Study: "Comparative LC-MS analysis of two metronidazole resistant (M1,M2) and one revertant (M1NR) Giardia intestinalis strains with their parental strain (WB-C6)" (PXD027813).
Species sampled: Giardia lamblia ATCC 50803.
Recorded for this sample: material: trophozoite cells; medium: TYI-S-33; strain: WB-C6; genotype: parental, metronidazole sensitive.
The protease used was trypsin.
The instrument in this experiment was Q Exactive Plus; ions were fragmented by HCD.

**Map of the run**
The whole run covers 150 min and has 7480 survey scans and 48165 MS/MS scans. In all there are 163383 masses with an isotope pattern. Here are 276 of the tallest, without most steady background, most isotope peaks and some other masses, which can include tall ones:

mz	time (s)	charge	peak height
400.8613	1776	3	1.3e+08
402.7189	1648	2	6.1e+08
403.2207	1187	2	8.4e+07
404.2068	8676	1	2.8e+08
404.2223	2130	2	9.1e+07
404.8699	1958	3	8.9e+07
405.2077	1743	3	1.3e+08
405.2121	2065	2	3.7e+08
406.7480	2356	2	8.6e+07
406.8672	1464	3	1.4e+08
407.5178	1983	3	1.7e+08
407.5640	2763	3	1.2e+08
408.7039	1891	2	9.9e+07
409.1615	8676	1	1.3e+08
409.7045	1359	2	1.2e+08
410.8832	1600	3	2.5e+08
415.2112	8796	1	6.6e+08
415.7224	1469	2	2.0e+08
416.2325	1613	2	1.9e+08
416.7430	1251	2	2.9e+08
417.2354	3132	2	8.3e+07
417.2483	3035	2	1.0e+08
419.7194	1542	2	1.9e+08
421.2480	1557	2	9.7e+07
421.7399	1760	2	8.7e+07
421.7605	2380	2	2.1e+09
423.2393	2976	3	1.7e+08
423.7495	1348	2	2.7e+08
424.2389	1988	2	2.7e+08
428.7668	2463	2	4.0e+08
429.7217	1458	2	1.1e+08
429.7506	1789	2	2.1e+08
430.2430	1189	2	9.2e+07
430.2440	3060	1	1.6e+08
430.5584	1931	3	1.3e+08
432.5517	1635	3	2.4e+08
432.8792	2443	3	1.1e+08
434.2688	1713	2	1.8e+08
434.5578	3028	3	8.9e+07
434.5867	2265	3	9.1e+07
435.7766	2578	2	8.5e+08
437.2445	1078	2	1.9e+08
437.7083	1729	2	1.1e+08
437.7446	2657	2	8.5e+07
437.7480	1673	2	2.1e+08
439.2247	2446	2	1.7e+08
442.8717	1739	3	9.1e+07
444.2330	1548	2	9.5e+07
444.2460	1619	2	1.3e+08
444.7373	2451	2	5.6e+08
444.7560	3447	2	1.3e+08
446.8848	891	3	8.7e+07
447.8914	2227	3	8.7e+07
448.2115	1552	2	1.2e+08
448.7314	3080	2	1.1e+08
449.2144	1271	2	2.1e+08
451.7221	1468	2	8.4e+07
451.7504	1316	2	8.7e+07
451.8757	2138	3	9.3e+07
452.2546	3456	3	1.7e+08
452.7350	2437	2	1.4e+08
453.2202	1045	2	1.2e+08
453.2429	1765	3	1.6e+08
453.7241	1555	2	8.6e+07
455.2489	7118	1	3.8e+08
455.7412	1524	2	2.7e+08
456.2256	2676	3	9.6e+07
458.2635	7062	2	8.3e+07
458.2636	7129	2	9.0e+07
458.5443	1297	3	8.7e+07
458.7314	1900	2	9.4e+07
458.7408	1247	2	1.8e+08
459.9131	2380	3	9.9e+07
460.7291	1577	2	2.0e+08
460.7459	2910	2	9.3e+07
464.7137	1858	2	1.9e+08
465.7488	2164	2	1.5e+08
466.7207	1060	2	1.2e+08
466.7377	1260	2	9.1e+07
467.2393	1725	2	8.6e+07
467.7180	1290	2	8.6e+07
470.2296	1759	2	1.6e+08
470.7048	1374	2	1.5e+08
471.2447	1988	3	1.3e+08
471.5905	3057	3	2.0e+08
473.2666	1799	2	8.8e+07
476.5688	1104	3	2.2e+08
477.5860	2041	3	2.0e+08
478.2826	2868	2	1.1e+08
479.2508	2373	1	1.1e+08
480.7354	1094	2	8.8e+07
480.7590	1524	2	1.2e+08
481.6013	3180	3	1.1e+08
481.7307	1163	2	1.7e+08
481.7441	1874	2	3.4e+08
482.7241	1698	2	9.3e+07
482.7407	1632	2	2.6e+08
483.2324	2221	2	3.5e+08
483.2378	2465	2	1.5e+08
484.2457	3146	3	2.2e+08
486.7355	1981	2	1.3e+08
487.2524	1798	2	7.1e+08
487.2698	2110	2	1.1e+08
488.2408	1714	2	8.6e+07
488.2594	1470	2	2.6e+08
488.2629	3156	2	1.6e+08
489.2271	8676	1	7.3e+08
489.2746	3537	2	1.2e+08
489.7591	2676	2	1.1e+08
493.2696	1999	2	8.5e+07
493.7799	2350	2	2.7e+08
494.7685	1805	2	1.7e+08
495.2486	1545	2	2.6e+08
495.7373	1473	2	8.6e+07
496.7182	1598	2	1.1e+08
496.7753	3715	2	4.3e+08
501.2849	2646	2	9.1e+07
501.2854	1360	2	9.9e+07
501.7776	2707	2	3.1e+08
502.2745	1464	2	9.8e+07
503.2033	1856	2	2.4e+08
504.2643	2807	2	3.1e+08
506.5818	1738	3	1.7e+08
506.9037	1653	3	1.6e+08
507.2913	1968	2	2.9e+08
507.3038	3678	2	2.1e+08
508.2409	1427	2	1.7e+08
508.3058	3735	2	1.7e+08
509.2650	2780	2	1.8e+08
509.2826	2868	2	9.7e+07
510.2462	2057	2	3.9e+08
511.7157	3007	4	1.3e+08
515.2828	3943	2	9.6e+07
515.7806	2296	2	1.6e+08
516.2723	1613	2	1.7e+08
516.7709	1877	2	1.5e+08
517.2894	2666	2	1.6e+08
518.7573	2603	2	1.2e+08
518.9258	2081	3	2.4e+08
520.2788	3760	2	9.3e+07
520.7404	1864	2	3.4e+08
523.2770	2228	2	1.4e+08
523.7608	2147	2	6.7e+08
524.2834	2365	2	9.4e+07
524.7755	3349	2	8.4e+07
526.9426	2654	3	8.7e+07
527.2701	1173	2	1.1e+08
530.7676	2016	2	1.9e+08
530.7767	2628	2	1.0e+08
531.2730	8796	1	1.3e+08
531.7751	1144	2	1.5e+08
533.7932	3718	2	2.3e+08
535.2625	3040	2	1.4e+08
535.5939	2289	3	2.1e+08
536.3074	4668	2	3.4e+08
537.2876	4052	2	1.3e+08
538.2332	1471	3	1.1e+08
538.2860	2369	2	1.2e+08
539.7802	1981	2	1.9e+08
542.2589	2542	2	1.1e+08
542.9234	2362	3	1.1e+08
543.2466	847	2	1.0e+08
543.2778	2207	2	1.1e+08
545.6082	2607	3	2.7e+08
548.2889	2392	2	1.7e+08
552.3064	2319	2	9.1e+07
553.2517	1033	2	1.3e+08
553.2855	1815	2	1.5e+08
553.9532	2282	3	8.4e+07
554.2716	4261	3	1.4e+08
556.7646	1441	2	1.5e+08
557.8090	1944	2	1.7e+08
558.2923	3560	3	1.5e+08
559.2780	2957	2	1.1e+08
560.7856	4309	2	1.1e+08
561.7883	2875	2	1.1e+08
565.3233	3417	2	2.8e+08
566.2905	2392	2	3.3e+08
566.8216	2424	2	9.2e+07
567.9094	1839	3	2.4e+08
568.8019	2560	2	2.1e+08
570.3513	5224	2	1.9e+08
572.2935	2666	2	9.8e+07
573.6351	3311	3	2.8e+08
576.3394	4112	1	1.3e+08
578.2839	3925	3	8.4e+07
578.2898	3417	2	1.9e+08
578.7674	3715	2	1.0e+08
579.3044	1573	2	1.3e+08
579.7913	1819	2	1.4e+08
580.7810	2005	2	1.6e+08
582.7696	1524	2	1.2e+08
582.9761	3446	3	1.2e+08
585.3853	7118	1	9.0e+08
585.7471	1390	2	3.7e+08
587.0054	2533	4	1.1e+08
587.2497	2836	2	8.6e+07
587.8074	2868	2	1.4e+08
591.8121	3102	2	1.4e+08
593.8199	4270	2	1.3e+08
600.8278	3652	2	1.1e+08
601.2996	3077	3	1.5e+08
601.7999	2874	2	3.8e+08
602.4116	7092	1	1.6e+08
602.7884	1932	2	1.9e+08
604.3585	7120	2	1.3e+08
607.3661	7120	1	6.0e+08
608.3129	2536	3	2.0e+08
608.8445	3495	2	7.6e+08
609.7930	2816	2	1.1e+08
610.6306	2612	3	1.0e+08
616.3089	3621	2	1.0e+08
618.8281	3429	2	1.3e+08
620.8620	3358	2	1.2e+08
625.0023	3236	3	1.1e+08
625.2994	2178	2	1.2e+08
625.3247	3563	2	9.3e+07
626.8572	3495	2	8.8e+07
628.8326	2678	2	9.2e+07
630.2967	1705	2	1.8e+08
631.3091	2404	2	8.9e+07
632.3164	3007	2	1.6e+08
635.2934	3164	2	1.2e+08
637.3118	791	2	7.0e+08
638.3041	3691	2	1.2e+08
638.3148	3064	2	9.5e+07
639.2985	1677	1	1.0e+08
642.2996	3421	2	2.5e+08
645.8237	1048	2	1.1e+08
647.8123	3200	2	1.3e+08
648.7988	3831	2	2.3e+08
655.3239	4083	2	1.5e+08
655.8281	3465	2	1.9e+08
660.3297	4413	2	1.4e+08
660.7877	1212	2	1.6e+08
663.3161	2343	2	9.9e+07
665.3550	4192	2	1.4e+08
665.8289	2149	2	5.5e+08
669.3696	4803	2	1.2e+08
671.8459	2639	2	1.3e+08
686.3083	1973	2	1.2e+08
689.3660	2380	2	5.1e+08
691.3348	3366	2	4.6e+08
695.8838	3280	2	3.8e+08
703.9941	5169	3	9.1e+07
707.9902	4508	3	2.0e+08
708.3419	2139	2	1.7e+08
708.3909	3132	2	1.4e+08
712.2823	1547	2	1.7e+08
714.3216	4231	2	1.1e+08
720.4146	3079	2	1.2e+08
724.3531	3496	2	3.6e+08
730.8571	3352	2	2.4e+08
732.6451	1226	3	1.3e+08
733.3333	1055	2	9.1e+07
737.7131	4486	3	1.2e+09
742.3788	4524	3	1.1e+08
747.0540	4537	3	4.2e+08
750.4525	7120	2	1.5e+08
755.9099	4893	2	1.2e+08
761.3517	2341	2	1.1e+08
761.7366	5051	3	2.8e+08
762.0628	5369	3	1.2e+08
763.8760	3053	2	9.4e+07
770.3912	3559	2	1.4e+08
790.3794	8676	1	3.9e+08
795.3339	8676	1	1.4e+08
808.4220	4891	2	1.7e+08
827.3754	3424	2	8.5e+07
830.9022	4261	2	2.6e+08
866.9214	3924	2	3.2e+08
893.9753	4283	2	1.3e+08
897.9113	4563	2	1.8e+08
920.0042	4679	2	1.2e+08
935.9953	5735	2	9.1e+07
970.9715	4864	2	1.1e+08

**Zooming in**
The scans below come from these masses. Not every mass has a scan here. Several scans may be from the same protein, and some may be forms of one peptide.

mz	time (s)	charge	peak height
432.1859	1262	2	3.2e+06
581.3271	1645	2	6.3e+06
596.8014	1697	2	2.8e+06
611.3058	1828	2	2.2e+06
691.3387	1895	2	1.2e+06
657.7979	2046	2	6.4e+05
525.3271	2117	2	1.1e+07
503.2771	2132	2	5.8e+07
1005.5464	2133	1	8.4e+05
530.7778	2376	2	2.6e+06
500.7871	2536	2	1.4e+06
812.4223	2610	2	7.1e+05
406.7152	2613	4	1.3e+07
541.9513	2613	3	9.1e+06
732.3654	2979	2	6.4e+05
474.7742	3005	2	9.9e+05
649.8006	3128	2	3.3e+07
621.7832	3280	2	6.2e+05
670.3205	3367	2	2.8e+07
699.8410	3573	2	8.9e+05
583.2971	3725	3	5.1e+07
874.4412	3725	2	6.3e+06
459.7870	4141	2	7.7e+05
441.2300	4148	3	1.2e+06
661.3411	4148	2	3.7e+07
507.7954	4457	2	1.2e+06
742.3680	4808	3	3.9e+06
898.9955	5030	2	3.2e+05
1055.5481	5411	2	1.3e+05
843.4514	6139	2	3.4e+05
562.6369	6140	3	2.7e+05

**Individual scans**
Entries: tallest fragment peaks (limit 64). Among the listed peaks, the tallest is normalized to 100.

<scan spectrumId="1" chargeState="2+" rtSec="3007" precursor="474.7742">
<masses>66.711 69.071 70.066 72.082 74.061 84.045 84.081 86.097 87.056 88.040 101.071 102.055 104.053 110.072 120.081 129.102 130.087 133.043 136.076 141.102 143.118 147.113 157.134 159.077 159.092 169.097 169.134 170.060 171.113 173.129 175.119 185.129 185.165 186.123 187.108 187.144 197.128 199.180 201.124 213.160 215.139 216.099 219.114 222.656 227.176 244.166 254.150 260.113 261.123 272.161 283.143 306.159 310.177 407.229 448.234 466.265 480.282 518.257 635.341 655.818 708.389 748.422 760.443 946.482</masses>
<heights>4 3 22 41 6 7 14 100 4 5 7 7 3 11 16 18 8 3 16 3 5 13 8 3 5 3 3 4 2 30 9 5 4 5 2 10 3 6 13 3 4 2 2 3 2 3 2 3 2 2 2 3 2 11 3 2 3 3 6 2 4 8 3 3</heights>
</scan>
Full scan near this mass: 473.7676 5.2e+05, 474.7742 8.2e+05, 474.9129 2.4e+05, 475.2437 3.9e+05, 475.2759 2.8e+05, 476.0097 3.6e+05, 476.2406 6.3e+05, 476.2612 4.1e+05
Best match: SLIVEPYK 99%
Ions assigned: 70.066 -> immonium P, 72.082 -> immonium V, 84.045 -> immonium E-H2O, 84.081 -> immonium K-NH3, 86.097 -> immonium L/I, 102.055 -> immonium E, 129.102 -> y1-H2O, 130.087 -> y1-NH3, 136.076 -> immonium Y, 147.113 -> y1, 173.129 -> a2, 185.165 -> internal IV-CO, 199.180 -> internal LI-CO, 201.124 -> b2, 213.160 -> internal IV, 227.176 -> internal LI, 261.123 -> internal PY, 310.177 -> y2, 407.229 -> y3, 466.265 -> precursor-NH3++, 518.257 -> y4-H2O, 635.341 -> y5, 748.422 -> y6

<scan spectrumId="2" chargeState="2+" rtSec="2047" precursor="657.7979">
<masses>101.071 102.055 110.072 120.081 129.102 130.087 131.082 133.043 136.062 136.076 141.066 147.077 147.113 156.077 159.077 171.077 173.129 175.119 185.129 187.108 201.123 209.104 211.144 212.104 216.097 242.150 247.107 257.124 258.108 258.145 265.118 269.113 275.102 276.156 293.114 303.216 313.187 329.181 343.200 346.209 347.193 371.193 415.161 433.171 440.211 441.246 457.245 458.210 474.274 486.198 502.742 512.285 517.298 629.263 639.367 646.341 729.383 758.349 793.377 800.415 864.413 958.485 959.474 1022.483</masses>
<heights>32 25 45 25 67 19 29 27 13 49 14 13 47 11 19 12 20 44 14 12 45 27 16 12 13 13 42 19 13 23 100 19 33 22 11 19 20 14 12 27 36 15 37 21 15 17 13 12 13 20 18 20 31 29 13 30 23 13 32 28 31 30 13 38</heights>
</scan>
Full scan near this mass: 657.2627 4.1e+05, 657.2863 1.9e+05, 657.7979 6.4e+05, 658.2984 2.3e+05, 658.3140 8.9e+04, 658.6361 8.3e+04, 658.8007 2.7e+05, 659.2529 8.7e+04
Best match: EYGTAM(ox)EGLAEK 99%
Ions assigned: 102.055 -> a1, 129.102 -> y1-H2O, 130.087 -> y1-NH3, 136.076 -> immonium Y, 147.113 -> y1, 242.150 -> internal GLA, 258.145 -> y2-H2O, 265.118 -> a2, 275.102 -> b2-H2O, 276.156 -> y2, 293.114 -> b2, 329.181 -> y3-H2O, 347.193 -> y3, 371.193 -> internal EGLA, 433.171 -> b4-H2O, 502.742 -> y10-H2O++, 517.298 -> y5, 646.341 -> y6, 729.383 -> y7-CH4SO, 793.377 -> y7, 800.415 -> y8-CH4SO, 864.413 -> y8, 958.485 -> y10-CH4SO, 1022.483 -> y10

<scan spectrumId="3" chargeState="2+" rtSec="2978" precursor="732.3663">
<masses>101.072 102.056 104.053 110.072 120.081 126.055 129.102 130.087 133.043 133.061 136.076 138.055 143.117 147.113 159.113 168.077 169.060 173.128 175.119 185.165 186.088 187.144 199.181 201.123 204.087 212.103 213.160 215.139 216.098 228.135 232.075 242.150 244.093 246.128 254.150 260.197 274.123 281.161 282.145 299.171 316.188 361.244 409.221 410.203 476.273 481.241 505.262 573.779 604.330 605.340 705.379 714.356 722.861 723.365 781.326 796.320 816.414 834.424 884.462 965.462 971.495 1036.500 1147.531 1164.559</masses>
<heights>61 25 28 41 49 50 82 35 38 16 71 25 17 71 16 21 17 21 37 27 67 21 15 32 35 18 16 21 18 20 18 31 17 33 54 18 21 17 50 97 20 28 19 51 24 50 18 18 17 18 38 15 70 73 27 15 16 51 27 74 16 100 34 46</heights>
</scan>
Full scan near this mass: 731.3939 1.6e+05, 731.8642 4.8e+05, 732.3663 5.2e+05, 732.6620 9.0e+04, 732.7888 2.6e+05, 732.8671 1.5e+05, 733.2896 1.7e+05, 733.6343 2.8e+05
Best match: QGIQAMETQDTLK isolated at M+1 99%
Ions assigned: 101.072 -> a1, 102.056 -> immonium E, 104.053 -> immonium M, 129.102 -> y1-H2O, 130.087 -> y1-NH3, 147.113 -> y1, 168.077 -> b2-H2O, 169.060 -> b2-NH3, 186.088 -> b2, 187.144 -> internal TL-CO, 215.139 -> internal TL, 216.098 -> internal QD-CO, 242.150 -> internal IQ, 244.093 -> internal QD, 260.197 -> y2, 281.161 -> b3-H2O, 282.145 -> b3-NH3, 299.171 -> b3, 361.244 -> y3, 409.221 -> b4-H2O, 410.203 -> b4-NH3, 476.273 -> y4, 481.241 -> b5-NH3, 573.779 -> y10-H2O++, 604.330 -> y5, 705.379 -> y6, 722.861 -> precursor-H2O++, 723.365 -> precursor-H2O++ 13C, 816.414 -> y7-H2O, 834.424 -> y7, 965.462 -> y8, 1036.500 -> y9, 1147.531 -> y10-NH3, 1164.559 -> y10

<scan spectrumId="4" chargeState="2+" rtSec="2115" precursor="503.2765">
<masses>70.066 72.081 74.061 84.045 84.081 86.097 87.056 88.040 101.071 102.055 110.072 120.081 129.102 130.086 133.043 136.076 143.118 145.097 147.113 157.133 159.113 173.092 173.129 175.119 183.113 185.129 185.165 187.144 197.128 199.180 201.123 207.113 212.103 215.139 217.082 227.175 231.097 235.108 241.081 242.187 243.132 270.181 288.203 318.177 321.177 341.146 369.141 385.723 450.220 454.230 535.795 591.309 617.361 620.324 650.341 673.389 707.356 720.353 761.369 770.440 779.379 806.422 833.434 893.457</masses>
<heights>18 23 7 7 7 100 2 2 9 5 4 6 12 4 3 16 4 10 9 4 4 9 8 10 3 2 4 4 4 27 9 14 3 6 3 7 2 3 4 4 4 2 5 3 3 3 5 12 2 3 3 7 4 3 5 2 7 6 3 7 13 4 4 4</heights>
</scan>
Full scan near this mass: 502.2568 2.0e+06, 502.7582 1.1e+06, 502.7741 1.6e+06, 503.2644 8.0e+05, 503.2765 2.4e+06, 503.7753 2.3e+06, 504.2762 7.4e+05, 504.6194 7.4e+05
Best match: LIESIESSK 99%
Ions assigned: 84.045 -> immonium E-H2O, 84.081 -> immonium K-NH3, 86.097 -> immonium L/I, 102.055 -> immonium E, 129.102 -> y1-H2O, 130.086 -> y1-NH3, 147.113 -> y1, 199.180 -> a2, 227.175 -> b2, 321.177 -> y3, 450.220 -> y4, 650.341 -> y6, 761.369 -> y7-H2O, 779.379 -> y7
Further peaks fit a co-eluting peptide: LSVSSATDVK (2+), giving 201.123 -> b2, 620.324 -> y6, 707.356 -> y7, 806.422 -> y8, 893.457 -> y9

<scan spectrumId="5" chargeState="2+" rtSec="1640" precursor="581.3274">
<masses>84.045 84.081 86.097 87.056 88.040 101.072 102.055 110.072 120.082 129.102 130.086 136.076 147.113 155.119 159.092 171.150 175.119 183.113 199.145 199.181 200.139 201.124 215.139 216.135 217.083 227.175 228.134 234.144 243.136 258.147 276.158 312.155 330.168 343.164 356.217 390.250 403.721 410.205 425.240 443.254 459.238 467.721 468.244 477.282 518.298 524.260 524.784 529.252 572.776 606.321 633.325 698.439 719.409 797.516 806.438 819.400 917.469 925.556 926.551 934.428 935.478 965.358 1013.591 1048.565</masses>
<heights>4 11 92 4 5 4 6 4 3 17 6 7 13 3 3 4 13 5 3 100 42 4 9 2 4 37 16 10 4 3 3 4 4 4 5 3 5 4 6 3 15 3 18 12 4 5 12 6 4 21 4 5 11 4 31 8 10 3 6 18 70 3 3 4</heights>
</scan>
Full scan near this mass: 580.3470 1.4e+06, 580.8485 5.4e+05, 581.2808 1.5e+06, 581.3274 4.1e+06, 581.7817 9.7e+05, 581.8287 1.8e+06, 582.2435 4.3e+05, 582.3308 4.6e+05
Compared with scan 4, this peptide measures about 156.10 Da heavier. Recurring here: that scan's b2. Shifted by that mass: scan 4's y3 to 477.282 (y4 here), y4 to 606.321 (y5 here), y6 to 806.438 (y7 here), y7 to 935.478 (y8 here).
Best match: LIESIESSKR 99%
Ions assigned: 84.045 -> immonium E-H2O, 84.081 -> immonium K-NH3, 86.097 -> immonium L/I, 102.055 -> immonium E, 175.119 -> y1, 183.113 -> internal SI-H2O, 199.181 -> a2, 201.124 -> internal SI, 215.139 -> internal IE-CO, 216.135 -> internal SK, 217.083 -> internal ES, 227.175 -> b2, 243.136 -> internal IE, 312.155 -> internal IES-H2O, 330.168 -> internal IES, 356.217 -> b3, 390.250 -> y3, 403.721 -> y7++, 425.240 -> b4-H2O, 443.254 -> b4, 459.238 -> y8-H2O++, 468.244 -> y8++, 477.282 -> y4, 524.784 -> y9++, 606.321 -> y5, 719.409 -> y6, 806.438 -> y7, 917.469 -> y8-H2O, 935.478 -> y8, 1048.565 -> y9

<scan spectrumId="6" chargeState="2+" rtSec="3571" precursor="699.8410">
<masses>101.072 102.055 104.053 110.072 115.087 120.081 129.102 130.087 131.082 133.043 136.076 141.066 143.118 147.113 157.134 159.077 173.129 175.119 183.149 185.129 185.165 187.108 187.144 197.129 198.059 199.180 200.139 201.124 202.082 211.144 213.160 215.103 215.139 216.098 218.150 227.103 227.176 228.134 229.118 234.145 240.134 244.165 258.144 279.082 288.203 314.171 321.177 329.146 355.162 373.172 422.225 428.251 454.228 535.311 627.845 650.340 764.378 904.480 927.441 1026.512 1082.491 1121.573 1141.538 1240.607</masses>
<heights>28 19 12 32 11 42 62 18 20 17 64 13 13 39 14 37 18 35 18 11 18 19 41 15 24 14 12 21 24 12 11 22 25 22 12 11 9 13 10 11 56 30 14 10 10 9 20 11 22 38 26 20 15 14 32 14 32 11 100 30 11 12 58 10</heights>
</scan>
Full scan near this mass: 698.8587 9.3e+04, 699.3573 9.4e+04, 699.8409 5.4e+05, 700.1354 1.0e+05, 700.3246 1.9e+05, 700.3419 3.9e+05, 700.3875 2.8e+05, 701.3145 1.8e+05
Best match: GTVDVYNDLTSSK 99%
Ions assigned: 129.102 -> y1-H2O, 130.087 -> y1-NH3, 131.082 -> a2, 136.076 -> immonium Y, 141.066 -> b2-H2O, 147.113 -> y1, 159.077 -> b2, 173.129 -> internal TV-CO, 187.108 -> internal VD-CO, 187.144 -> internal LT-CO, 197.129 -> internal LT-H2O, 201.124 -> internal TV, 215.103 -> internal VD, 215.139 -> internal LT, 229.118 -> internal DL, 234.145 -> y2, 240.134 -> b3-H2O, 258.144 -> b3, 314.171 -> internal VDV, 321.177 -> y3, 355.162 -> b4-H2O, 373.172 -> b4, 422.225 -> y4, 454.228 -> b5-H2O, 535.311 -> y5, 650.340 -> y6, 764.378 -> y7, 927.441 -> y8, 1026.512 -> y9, 1141.538 -> y10, 1240.607 -> y11

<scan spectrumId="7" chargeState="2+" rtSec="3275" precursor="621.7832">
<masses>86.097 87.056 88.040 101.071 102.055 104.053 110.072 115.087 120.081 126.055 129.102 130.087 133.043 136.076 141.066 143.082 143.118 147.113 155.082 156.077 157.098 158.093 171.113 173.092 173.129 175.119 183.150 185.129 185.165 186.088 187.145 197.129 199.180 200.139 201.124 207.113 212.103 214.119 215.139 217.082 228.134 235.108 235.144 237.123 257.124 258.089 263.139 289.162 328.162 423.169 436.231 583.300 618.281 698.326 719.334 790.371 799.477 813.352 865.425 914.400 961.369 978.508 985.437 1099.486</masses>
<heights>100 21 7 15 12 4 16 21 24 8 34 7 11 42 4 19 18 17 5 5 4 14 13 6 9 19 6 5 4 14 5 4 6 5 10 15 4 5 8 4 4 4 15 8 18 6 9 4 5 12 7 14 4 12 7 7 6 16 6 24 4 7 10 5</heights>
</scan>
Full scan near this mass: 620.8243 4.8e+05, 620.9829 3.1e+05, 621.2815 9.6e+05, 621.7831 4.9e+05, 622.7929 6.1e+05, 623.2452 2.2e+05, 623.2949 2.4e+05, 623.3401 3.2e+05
Best match: AANATDDFFNR isolated at M+1 99%
Ions assigned: 87.056 -> immonium N, 88.040 -> immonium D, 115.087 -> a2, 120.081 -> immonium F, 143.082 -> b2, 158.093 -> y1-NH3, 175.119 -> y1, 257.124 -> b3, 289.162 -> y2, 328.162 -> b4, 436.231 -> y3, 583.300 -> y4, 698.326 -> y5, 813.352 -> y6, 914.400 -> y7, 985.437 -> y8, 1099.486 -> y9

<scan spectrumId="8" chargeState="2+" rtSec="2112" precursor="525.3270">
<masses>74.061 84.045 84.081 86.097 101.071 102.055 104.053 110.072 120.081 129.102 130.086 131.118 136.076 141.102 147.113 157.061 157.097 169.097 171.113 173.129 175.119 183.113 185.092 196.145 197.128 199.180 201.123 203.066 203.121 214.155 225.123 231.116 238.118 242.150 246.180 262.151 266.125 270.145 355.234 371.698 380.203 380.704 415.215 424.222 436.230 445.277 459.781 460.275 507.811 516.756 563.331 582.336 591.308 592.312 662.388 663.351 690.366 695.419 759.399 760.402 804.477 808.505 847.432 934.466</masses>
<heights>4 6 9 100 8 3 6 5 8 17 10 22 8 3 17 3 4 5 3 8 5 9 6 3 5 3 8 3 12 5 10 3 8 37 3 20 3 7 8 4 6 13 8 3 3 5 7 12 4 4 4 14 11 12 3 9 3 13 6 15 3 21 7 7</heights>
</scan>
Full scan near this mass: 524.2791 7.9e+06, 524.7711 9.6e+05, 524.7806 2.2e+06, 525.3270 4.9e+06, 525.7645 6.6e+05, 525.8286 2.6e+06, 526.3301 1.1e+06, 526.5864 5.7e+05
Best match: LQLLHQAVK 99%
Ions assigned: 84.045 -> immonium Q-NH3, 84.081 -> immonium K-NH3, 86.097 -> immonium L/I, 101.071 -> immonium Q, 110.072 -> immonium H, 129.102 -> y1-H2O, 130.086 -> y1-NH3, 147.113 -> y1, 171.113 -> internal AV, 214.155 -> a2, 225.123 -> b2-NH3, 242.150 -> b2, 246.180 -> y2, 266.125 -> internal HQ, 355.234 -> b3, 436.230 -> internal HQAV, 445.277 -> y4, 460.275 -> y8-NH3++, 582.336 -> y5, 695.419 -> y6, 804.477 -> b7, 808.505 -> y7

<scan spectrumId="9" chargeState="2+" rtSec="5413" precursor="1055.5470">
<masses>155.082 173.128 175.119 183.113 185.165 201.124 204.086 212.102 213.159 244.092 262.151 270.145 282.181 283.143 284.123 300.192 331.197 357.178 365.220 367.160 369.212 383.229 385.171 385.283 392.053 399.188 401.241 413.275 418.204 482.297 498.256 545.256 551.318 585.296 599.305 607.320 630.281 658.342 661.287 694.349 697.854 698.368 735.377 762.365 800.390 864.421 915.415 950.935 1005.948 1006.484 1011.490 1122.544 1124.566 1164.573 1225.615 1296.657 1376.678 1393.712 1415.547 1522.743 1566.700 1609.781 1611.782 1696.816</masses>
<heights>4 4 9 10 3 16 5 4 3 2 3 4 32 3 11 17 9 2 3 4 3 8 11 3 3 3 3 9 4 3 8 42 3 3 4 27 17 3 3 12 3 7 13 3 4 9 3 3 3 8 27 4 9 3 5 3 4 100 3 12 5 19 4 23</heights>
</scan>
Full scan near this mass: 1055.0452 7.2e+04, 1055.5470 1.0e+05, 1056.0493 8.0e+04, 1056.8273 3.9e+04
Best match: VTVLSSEPATIFEQPTFSR isolated at M+1 99%
Ions assigned: 173.128 -> a2, 175.119 -> y1, 183.113 -> b2-H2O, 185.165 -> internal VL-CO, 201.124 -> b2, 213.159 -> internal VL, 262.151 -> y2, 270.145 -> internal PAT, 282.181 -> b3-H2O, 300.192 -> b3, 383.229 -> internal PATI, 385.171 -> internal SEPA, 385.283 -> a4, 399.188 -> internal EPAT, 401.241 -> internal TVLS, 413.275 -> b4, 482.297 -> b5-H2O, 607.320 -> y5, 698.368 -> b7-H2O, 735.377 -> y6, 864.421 -> y7, 1011.490 -> y8, 1124.566 -> y9, 1225.615 -> y10, 1296.657 -> y11, 1376.678 -> y12-NH3, 1393.712 -> y12, 1522.743 -> y13, 1609.781 -> y14, 1696.816 -> y15

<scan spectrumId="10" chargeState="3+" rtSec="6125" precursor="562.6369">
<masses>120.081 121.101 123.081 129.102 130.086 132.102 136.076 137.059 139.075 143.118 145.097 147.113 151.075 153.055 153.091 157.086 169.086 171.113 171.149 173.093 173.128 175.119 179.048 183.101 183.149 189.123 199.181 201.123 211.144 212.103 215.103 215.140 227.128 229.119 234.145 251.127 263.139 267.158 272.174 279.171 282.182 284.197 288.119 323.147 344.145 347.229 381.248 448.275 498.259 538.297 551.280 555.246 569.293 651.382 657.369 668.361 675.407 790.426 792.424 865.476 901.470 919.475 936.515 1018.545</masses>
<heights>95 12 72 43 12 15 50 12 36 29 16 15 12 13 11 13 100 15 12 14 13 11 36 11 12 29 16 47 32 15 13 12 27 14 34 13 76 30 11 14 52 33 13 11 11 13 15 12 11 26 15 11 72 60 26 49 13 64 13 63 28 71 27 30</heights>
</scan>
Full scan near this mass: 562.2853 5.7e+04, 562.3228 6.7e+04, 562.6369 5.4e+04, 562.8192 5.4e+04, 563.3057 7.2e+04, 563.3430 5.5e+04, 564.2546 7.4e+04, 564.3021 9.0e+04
Best match: TADPLAVVEDLNTLSK 99%
Ions assigned: 129.102 -> y1-H2O, 130.086 -> y1-NH3, 145.097 -> a2, 147.113 -> y1, 173.093 -> b2, 234.145 -> y2, 282.182 -> internal PLA, 284.197 -> internal LAV, 288.119 -> b3, 344.145 -> internal VED, 347.229 -> y3, 381.248 -> internal PLAV, 448.275 -> y4, 498.259 -> b5, 551.280 -> b6-H2O, 569.293 -> b6, 668.361 -> b7, 675.407 -> y6, 790.426 -> y7, 901.470 -> y8-H2O, 919.475 -> y8, 1018.545 -> y9

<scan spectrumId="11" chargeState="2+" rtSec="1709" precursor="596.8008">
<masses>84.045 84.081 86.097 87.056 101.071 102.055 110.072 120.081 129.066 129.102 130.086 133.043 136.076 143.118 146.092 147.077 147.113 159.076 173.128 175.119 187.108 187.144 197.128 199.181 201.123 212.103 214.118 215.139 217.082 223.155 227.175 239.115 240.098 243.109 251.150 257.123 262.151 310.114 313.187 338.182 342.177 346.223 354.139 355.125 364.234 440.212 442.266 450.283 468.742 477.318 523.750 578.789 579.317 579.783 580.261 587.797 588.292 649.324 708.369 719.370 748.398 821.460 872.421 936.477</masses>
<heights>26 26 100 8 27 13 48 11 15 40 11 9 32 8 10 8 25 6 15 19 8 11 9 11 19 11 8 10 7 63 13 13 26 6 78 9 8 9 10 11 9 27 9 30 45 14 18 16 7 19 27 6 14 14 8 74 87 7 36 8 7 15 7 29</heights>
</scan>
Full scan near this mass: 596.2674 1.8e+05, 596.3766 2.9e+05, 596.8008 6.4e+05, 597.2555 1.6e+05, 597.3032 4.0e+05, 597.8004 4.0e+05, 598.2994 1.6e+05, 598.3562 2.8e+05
Best match: QQDIEEFRK 99%
Ions assigned: 84.045 -> immonium E-H2O, 84.081 -> immonium K-NH3, 86.097 -> immonium L/I, 101.071 -> a1, 102.055 -> immonium E, 120.081 -> immonium F, 129.102 -> y1-H2O, 130.086 -> y1-NH3, 147.113 -> y1, 239.115 -> b2-H2O, 240.098 -> b2-NH3, 257.123 -> b2, 354.139 -> b3-H2O, 355.125 -> b3-NH3, 450.283 -> y3, 468.742 -> y7++, 523.750 -> b8++, 579.317 -> y4, 587.797 -> precursor-H2O++, 588.292 -> precursor-NH3++, 708.369 -> y5, 821.460 -> y6, 936.477 -> y7

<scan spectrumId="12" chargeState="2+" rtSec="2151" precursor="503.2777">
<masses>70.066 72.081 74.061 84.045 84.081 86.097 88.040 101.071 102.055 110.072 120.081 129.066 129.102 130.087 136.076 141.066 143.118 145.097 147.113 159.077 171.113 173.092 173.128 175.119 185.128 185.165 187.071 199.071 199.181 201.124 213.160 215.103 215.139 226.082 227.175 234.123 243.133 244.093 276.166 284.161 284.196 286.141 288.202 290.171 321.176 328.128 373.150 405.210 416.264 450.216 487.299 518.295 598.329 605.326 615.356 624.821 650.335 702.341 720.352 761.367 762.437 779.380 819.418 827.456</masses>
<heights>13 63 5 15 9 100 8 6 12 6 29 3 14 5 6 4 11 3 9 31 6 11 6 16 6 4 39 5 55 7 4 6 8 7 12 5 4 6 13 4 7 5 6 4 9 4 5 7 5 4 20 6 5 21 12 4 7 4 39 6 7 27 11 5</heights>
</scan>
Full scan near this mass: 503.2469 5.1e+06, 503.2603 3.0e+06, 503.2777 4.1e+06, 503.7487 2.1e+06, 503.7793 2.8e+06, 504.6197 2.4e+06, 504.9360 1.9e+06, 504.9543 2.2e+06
The same precursor as scan 4. Recurring here: that scan's b2, y1, y3, y4, y6 and y7.
Best match: LIESIESSK 99%
Ions assigned: 84.045 -> immonium E-H2O, 84.081 -> immonium K-NH3, 86.097 -> immonium L/I, 102.055 -> immonium E, 129.102 -> y1-H2O, 130.087 -> y1-NH3, 147.113 -> y1, 199.181 -> a2, 227.175 -> b2, 321.176 -> y3, 450.216 -> y4, 650.335 -> y6, 761.367 -> y7-H2O, 779.380 -> y7

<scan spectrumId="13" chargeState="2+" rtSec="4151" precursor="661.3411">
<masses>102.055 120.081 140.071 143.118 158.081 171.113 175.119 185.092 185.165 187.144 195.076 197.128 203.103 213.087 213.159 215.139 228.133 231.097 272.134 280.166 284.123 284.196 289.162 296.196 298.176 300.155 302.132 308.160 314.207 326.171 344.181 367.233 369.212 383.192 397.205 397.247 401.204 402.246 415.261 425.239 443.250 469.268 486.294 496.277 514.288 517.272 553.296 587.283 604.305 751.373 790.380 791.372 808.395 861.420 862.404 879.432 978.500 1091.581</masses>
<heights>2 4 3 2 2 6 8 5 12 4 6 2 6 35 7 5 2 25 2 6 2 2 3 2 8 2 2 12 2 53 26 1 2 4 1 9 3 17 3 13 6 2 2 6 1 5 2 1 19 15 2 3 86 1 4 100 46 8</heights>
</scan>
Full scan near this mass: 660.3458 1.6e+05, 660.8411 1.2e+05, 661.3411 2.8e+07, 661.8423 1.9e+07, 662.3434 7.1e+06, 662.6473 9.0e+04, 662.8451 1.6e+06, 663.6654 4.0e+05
Best match: ETIVAGFSDLNR 99%
Ions assigned: 102.055 -> a1, 120.081 -> immonium F, 143.118 -> internal VA-CO, 171.113 -> internal VA, 175.119 -> y1, 185.165 -> internal IV-CO, 187.144 -> internal TI-CO, 197.128 -> internal TI-H2O, 203.103 -> a2, 213.087 -> b2-H2O, 213.159 -> internal IV, 215.139 -> internal TI, 228.133 -> internal LN, 231.097 -> b2, 272.134 -> y2-NH3, 284.196 -> internal IVA, 289.162 -> y2, 296.196 -> internal TIV-H2O, 314.207 -> internal TIV, 326.171 -> b3-H2O, 344.181 -> b3, 402.246 -> y3, 425.239 -> b4-H2O, 443.250 -> b4, 486.294 -> a5, 496.277 -> b5-H2O, 514.288 -> b5, 517.272 -> y4, 553.296 -> b6-H2O, 587.283 -> y5-NH3, 604.305 -> y5, 751.373 -> y6, 790.380 -> y7-H2O, 791.372 -> y7-NH3, 808.395 -> y7, 861.420 -> y8-H2O, 862.404 -> y8-NH3, 879.432 -> y8, 978.500 -> y9, 1091.581 -> y10

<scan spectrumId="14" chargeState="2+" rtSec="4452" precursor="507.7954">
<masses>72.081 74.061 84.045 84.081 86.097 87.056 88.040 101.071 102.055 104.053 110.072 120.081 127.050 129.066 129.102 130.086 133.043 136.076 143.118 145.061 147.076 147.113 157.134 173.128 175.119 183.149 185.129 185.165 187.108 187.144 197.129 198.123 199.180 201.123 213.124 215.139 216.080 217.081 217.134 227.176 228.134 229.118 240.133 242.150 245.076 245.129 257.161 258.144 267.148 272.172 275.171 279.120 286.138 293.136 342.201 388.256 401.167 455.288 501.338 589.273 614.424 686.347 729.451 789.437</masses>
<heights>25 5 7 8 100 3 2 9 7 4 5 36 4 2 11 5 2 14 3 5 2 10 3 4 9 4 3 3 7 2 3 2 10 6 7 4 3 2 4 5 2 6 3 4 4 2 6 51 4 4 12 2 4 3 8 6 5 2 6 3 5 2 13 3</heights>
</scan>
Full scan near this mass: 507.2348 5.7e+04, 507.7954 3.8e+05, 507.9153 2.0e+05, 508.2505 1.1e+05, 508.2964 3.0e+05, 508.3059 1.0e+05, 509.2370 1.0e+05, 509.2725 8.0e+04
Best match: (cam)-DLDILIQK 55%; or D(cam)LDILIQK 15%
Ions assigned for the leading candidate: 84.045 -> immonium Q-NH3, 84.081 -> immonium K-NH3, 86.097 -> immonium L/I, 88.040 -> immonium D, 101.071 -> immonium Q, 129.102 -> y1-H2O, 130.086 -> y1-NH3, 145.061 -> a1, 147.113 -> y1, 199.180 -> internal IL-CO, 201.123 -> internal LD-CO, 227.176 -> internal IL, 229.118 -> internal LD, 242.150 -> internal IQ, 257.161 -> y2-H2O, 258.144 -> a2, 275.171 -> y2, 286.138 -> b2, 342.201 -> internal LDI, 388.256 -> y3, 401.167 -> b3, 455.288 -> internal LDIL, 501.338 -> y4, 614.424 -> y5, 729.451 -> y6

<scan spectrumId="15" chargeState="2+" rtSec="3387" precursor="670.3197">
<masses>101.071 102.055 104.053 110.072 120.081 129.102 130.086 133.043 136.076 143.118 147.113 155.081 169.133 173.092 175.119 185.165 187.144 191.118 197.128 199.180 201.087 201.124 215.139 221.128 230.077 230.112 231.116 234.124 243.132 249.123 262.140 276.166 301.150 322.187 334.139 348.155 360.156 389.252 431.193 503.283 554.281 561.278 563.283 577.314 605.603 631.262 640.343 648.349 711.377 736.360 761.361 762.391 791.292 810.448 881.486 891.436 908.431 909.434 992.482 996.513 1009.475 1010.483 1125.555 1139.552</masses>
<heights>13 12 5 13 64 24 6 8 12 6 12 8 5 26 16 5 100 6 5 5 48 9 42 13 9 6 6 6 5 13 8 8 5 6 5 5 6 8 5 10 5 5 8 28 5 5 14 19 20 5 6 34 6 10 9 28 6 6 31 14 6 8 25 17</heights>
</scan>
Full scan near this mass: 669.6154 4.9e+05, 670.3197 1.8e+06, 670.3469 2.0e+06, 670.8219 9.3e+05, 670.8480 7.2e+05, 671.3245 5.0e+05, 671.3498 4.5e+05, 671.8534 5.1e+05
Best match: AEFTENAGMLTR 99%
Ions assigned: 102.055 -> immonium E, 104.053 -> immonium M, 120.081 -> immonium F, 173.092 -> a2, 175.119 -> y1, 201.087 -> b2, 276.166 -> y2, 348.155 -> b3, 389.252 -> y3, 431.193 -> b4-H2O, 561.278 -> y10-H2O++, 577.314 -> y5, 648.349 -> y6, 762.391 -> y7, 891.436 -> y8, 992.482 -> y9, 1139.552 -> y10
Further peaks fit a co-eluting peptide: TLEDAVAHLQDK (2+), giving 147.113 -> y1, 215.139 -> b2, 262.140 -> y2, 503.283 -> y4, 640.343 -> y5, 711.377 -> y6, 810.448 -> y7, 881.486 -> y8, 996.513 -> y9, 1125.555 -> y10

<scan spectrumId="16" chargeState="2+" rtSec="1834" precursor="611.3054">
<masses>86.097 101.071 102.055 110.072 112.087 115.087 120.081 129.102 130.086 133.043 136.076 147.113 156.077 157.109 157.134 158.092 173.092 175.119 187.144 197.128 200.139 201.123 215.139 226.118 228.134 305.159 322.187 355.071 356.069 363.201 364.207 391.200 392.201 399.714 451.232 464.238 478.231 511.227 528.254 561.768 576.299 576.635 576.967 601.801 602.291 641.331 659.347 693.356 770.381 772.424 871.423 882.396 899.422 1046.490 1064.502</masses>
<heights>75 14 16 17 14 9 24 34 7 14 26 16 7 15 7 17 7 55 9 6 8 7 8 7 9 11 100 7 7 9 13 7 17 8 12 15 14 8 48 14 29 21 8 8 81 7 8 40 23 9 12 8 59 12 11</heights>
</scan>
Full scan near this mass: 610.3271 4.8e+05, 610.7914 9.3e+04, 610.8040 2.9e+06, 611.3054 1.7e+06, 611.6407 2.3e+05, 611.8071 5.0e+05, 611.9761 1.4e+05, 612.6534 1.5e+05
Best match: RQQDIEEFR isolated at M+1 99%
Ions assigned: 86.097 -> immonium L/I, 101.071 -> immonium Q, 102.055 -> immonium E, 112.087 -> immonium R-NH3, 120.081 -> immonium F, 157.109 -> y1-H2O, 158.092 -> y1-NH3, 175.119 -> y1, 305.159 -> y2-NH3, 322.187 -> y2, 451.232 -> y3, 511.227 -> b4-NH3, 528.254 -> b4, 601.801 -> precursor-H2O++, 602.291 -> precursor-NH3++, 641.331 -> b5, 693.356 -> y5, 770.381 -> b6, 871.423 -> a7, 882.396 -> b7-NH3, 899.422 -> b7, 1046.490 -> b8, 1064.502 -> y8

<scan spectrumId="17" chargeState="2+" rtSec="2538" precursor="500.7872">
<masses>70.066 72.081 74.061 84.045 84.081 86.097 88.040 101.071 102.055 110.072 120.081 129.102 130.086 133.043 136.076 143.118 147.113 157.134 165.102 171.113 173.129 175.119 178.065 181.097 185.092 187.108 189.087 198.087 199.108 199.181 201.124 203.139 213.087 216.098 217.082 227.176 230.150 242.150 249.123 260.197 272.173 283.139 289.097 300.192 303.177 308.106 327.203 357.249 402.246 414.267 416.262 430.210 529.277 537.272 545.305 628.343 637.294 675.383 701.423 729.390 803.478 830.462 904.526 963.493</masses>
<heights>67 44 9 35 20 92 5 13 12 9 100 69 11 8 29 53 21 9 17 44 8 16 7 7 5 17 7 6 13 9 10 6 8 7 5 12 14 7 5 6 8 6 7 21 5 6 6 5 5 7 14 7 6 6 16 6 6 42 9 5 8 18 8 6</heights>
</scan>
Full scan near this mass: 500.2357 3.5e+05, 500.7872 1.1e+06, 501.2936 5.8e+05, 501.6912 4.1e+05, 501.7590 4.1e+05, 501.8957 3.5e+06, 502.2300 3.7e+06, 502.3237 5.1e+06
Best match: AVESSLGPLK 99%
Ions assigned: 70.066 -> immonium P, 72.081 -> immonium V, 84.045 -> immonium E-H2O, 84.081 -> immonium K-NH3, 86.097 -> immonium L/I, 102.055 -> immonium E, 129.102 -> y1-H2O, 130.086 -> y1-NH3, 143.118 -> a2, 147.113 -> y1, 171.113 -> b2, 260.197 -> y2, 357.249 -> y3, 414.267 -> y4, 701.423 -> y7, 830.462 -> y8

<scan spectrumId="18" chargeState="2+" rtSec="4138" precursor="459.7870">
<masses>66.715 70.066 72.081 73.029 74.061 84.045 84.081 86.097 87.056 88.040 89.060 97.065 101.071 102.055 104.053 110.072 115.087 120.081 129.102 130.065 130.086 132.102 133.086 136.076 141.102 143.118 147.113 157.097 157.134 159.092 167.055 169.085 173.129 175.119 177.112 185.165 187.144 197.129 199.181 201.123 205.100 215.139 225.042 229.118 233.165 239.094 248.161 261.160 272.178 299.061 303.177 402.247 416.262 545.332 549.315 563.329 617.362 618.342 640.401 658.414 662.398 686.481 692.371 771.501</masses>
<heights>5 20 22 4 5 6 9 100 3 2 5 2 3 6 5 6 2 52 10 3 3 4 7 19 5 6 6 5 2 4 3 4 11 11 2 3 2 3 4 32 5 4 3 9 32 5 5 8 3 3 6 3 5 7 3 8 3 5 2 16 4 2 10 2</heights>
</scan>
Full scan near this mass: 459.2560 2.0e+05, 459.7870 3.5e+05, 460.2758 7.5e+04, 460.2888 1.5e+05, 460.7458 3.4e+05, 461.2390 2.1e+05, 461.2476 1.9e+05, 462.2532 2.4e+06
Best match: FLLSPLTK 75%
Ions assigned: 70.066 -> immonium P, 74.061 -> immonium T, 84.081 -> immonium K-NH3, 86.097 -> immonium L/I, 120.081 -> immonium F, 129.102 -> y1-H2O, 130.086 -> y1-NH3, 147.113 -> y1, 173.129 -> internal LS-CO, 187.144 -> internal LT-CO, 197.129 -> internal LT-H2O, 201.123 -> internal LS, 215.139 -> internal LT, 233.165 -> a2, 248.161 -> y2, 261.160 -> b2, 545.332 -> y5, 640.401 -> y6-H2O, 658.414 -> y6, 771.501 -> y7
Further peaks fit a co-eluting peptide: DLEFLGAR (2+), giving 175.119 -> y1, 229.118 -> b2, 303.177 -> y3, 416.262 -> y4, 563.329 -> y5, 692.371 -> y6

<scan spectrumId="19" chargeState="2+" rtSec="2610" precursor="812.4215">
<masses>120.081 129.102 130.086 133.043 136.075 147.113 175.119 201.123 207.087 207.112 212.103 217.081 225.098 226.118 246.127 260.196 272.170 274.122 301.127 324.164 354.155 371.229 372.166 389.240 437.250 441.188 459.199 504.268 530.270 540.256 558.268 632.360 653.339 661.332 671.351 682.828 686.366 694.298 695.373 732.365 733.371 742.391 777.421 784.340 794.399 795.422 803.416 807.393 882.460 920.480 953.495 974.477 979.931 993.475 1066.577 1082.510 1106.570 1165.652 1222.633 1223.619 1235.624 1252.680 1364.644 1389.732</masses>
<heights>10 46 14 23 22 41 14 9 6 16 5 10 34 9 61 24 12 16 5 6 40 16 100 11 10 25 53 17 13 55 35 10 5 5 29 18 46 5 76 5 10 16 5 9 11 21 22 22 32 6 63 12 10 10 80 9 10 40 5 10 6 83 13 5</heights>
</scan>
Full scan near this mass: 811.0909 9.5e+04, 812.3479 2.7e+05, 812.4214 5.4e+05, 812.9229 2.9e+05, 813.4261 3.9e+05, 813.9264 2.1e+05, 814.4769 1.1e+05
Best match: AYHSVIASYKDEIK 99%
Ions assigned: 129.102 -> y1-H2O, 130.086 -> y1-NH3, 136.075 -> immonium Y, 147.113 -> y1, 207.087 -> internal HS-H2O, 207.112 -> a2, 225.098 -> internal HS, 260.196 -> y2, 324.164 -> internal HSV, 354.155 -> b3-H2O, 371.229 -> y3-H2O, 372.166 -> b3, 389.240 -> y3, 437.250 -> internal HSVI, 441.188 -> b4-H2O, 459.199 -> b4, 504.268 -> y4, 530.270 -> a5, 540.256 -> b5-H2O, 558.268 -> b5, 632.360 -> y5, 653.339 -> b6-H2O, 671.351 -> b6, 682.828 -> b12++, 686.366 -> y12-H2O++, 695.373 -> y12++, 742.391 -> b7, 777.421 -> y6-H2O, 795.422 -> y6, 803.416 -> precursor-H2O++, 882.460 -> y7, 953.495 -> y8, 974.477 -> b9-H2O, 1066.577 -> y9, 1165.652 -> y10, 1252.680 -> y11, 1364.644 -> b12, 1389.732 -> y12

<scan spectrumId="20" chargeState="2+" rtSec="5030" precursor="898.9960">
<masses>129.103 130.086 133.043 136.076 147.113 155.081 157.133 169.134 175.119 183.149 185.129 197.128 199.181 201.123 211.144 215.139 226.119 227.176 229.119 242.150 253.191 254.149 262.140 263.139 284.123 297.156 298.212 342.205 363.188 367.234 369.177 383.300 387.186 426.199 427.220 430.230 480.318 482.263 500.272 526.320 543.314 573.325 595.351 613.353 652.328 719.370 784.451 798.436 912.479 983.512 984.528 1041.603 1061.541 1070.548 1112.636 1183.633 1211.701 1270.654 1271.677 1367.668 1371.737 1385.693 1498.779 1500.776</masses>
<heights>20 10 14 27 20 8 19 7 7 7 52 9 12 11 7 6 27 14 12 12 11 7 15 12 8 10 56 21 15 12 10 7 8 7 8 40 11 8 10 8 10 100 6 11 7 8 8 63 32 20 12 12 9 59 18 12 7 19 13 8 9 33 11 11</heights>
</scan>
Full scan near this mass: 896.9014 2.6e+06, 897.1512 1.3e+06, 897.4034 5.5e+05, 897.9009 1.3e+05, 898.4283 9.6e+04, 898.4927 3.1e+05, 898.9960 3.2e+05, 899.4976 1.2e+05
Best match: ALLLDSLSANPQPLTDK isolated at M+1 99%
Ions assigned: 129.103 -> y1-H2O, 130.086 -> y1-NH3, 147.113 -> y1, 157.133 -> a2, 183.149 -> internal PL-CO, 185.129 -> b2, 197.128 -> internal LT-H2O, 199.181 -> internal LL-CO, 201.123 -> internal SL, 211.144 -> internal PL, 215.139 -> internal LT, 226.119 -> internal PQ, 227.176 -> internal LL, 229.119 -> internal LD, 262.140 -> y2, 298.212 -> b3, 342.205 -> internal LLD, 363.188 -> y3, 427.220 -> internal PLTD, 526.320 -> b5, 573.325 -> y5, 595.351 -> b6-H2O, 613.353 -> b6, 652.328 -> internal PQPLTD, 798.436 -> y7, 912.479 -> y8, 983.512 -> y9, 1070.548 -> y10, 1183.633 -> y11, 1270.654 -> y12, 1385.693 -> y13, 1498.779 -> y14

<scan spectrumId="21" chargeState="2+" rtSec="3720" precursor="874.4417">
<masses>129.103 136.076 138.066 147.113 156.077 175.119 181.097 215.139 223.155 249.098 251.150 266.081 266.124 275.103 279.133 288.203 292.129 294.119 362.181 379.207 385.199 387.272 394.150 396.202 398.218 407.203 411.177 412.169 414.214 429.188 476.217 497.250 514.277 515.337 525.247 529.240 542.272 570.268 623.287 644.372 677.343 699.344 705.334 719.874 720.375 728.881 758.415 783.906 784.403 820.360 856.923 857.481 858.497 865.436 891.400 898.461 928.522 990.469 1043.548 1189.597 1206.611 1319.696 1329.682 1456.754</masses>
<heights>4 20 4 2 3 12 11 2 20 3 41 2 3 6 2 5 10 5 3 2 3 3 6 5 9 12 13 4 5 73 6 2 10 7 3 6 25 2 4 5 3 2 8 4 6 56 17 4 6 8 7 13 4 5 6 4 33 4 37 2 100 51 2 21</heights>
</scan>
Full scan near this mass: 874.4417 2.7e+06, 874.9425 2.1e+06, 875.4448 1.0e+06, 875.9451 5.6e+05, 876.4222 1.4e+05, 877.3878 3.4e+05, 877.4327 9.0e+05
Best match: YQHLYDAVNEQVLR 99%
Ions assigned: 136.076 -> immonium Y, 175.119 -> y1, 223.155 -> internal HL-CO, 251.150 -> internal HL, 266.124 -> internal QH, 275.103 -> b2-NH3, 288.203 -> y2, 292.129 -> b2, 379.207 -> internal QHL, 387.272 -> y3, 411.177 -> b3-H2O, 414.214 -> internal HLY, 429.188 -> b3, 514.277 -> a4, 525.247 -> b4-NH3, 529.240 -> internal HLYD, 542.272 -> b4, 644.372 -> y5, 677.343 -> a5, 705.334 -> b5, 719.874 -> y12-H2O++, 720.375 -> y12-NH3++, 728.881 -> y12++, 758.415 -> y6, 783.906 -> y13-H2O++, 784.403 -> y13-NH3++, 820.360 -> b6, 857.481 -> y7, 865.436 -> precursor-H2O++, 891.400 -> b7, 928.522 -> y8, 990.469 -> b8, 1043.548 -> y9, 1206.611 -> y10, 1319.696 -> y11, 1456.754 -> y12

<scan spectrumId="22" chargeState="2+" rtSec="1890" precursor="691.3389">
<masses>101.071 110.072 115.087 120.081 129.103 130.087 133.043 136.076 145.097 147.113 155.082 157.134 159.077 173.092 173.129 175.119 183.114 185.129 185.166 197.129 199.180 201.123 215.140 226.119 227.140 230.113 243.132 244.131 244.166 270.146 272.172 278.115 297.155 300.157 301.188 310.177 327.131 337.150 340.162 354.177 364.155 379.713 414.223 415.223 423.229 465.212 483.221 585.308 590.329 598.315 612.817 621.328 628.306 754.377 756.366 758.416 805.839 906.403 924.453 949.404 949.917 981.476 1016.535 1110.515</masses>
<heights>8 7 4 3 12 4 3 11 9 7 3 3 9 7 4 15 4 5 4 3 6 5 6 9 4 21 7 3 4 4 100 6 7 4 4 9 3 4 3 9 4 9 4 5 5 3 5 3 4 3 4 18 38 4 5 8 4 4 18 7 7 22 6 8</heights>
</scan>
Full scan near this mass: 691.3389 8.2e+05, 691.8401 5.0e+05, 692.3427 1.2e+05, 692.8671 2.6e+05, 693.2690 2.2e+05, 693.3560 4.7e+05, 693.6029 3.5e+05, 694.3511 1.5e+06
Best match: SAIEGPAQPGSDPR 99%
Ions assigned: 101.071 -> immonium Q, 155.082 -> internal GP, 157.134 -> internal AI-CO, 159.077 -> b2, 175.119 -> y1, 185.129 -> internal AI, 215.140 -> internal IE-CO, 226.119 -> internal QP, 243.132 -> internal IE, 244.166 -> a3, 272.172 -> y2, 297.155 -> internal PAQ, 300.157 -> internal IEG, 354.177 -> internal GPAQ, 628.306 -> y6, 754.377 -> b8, 756.366 -> y7, 924.453 -> y9, 981.476 -> y10, 1110.515 -> b12

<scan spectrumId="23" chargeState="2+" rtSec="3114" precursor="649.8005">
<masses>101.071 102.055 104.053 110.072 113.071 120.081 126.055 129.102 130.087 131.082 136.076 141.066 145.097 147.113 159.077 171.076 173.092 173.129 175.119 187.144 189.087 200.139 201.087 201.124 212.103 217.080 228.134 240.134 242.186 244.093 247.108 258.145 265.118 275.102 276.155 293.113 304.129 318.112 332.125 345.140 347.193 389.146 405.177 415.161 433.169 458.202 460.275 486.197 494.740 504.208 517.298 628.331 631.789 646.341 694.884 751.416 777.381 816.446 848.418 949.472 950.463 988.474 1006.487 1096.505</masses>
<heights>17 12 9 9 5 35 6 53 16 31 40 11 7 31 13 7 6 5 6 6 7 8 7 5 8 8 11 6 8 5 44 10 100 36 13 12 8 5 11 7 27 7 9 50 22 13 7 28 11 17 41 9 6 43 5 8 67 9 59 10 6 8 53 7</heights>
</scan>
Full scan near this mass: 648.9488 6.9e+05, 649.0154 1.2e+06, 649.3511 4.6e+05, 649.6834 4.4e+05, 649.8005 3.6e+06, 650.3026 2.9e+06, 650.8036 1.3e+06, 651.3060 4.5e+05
Against scan 2, this peptide measures about 15.99 Da lighter. Shared peaks include that scan's b2, y1, y2, y3, y5 and y6. Shifted by that mass: scan 2's y7 to 777.381, y8 to 848.418, y10 to 1006.487.
Best match: EYGTAMEGLAEK 99%
Ions assigned: 102.055 -> a1, 104.053 -> immonium M, 129.102 -> y1-H2O, 130.087 -> y1-NH3, 131.082 -> internal GT-CO, 136.076 -> immonium Y, 141.066 -> internal GT-H2O, 145.097 -> internal TA-CO, 147.113 -> y1, 159.077 -> internal GT, 173.092 -> internal TA, 201.087 -> internal AE, 258.145 -> y2-H2O, 265.118 -> a2, 275.102 -> b2-H2O, 276.155 -> y2, 293.113 -> b2, 318.112 -> internal MEG, 332.125 -> b3-H2O, 347.193 -> y3, 389.146 -> internal AMEG, 433.169 -> b4-H2O, 460.275 -> y4, 494.740 -> y10-H2O++, 504.208 -> b5-H2O, 517.298 -> y5, 628.331 -> y6-H2O, 646.341 -> y6, 777.381 -> y7, 848.418 -> y8, 949.472 -> y9, 988.474 -> y10-H2O, 1006.487 -> y10

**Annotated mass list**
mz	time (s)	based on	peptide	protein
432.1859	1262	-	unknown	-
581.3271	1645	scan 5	LIESIESSKR	SALP-1 (E2RUA1)
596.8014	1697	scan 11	QQDIEEFRK	SALP-1 (E2RUA1)
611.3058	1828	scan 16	RQQDIEEFR isolated at M+1	SALP-1 (E2RUA1)
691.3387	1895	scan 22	SAIEGPAQPGSDPR	Uncharacterized protein (A8BIN5)
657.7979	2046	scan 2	EYGTAM(ox)EGLAEK	SALP-1 (E2RUA1)
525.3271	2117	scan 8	LQLLHQAVK	SALP-1 (E2RUA1)
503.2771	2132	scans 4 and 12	LIESIESSK	SALP-1 (E2RUA1)
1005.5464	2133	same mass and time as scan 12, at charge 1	LIESIESSK	SALP-1 (E2RUA1)
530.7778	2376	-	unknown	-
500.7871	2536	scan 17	AVESSLGPLK	Uncharacterized protein (A8BIN5)
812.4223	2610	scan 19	AYHSVIASYKDEIK	SALP-1 (E2RUA1)
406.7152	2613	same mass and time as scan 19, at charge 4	AYHSVIASYKDEIK	SALP-1 (E2RUA1)
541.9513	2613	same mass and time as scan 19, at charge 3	AYHSVIASYKDEIK	SALP-1 (E2RUA1)
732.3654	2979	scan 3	QGIQAMETQDTLK isolated at M+1	Uncharacterized protein (A8BIN5)
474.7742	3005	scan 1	SLIVEPYK	Uncharacterized protein (A8BIN5)
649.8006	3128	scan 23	EYGTAMEGLAEK	SALP-1 (E2RUA1)
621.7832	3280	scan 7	AANATDDFFNR isolated at M+1	Uncharacterized protein (A8BIN5)
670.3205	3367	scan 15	AEFTENAGMLTR	SALP-1 (E2RUA1)
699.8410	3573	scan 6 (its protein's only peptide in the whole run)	GTVDVYNDLTSSK	Uncharacterized protein (A8B8T7) (rests on one peptide)
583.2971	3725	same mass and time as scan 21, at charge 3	YQHLYDAVNEQVLR	SALP-1 (E2RUA1)
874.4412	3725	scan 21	YQHLYDAVNEQVLR	SALP-1 (E2RUA1)
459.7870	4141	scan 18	FLLSPLTK (uncertain)	Uncharacterized protein (A8BIN5), if the peptide is right
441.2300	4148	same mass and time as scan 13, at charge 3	ETIVAGFSDLNR	SALP-1 (E2RUA1)
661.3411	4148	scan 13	ETIVAGFSDLNR	SALP-1 (E2RUA1)
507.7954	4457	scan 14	(cam)-DLDILIQK (uncertain)	SALP-1 (E2RUA1), if the peptide is right
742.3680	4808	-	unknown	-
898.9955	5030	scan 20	ALLLDSLSANPQPLTDK isolated at M+1	Uncharacterized protein (A8BIN5)
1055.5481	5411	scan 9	VTVLSSEPATIFEQPTFSR isolated at M+1	Uncharacterized protein (A8BIN5)
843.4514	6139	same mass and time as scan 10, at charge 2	TADPLAVVEDLNTLSK	Uncharacterized protein (A8BIN5)
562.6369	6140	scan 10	TADPLAVVEDLNTLSK	Uncharacterized protein (A8BIN5)

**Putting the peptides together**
- Scans 1, 3, 7, 9, 10, 17, 20 and 22: 8 peptides of Uncharacterized protein (GL50803_0021474, A8BIN5). These scans cover residues 239-252, 352-362, 408-415, 473-482, 970-982, 1217-1233, 1418-1436 and 1466-1481 of its 1661 residues. Scan 18 may belong here too.
- Scans 2, 4, 5, 8, 11, 12, 13, 15, 16, 19, 21 and 23: 10 peptides of SALP-1 (GL50803_004410, E2RUA1). These scans cover residues 42-50, 107-142, 168-191, 206-217 and 224-235 of its 255 residues. Scan 14 may belong here too.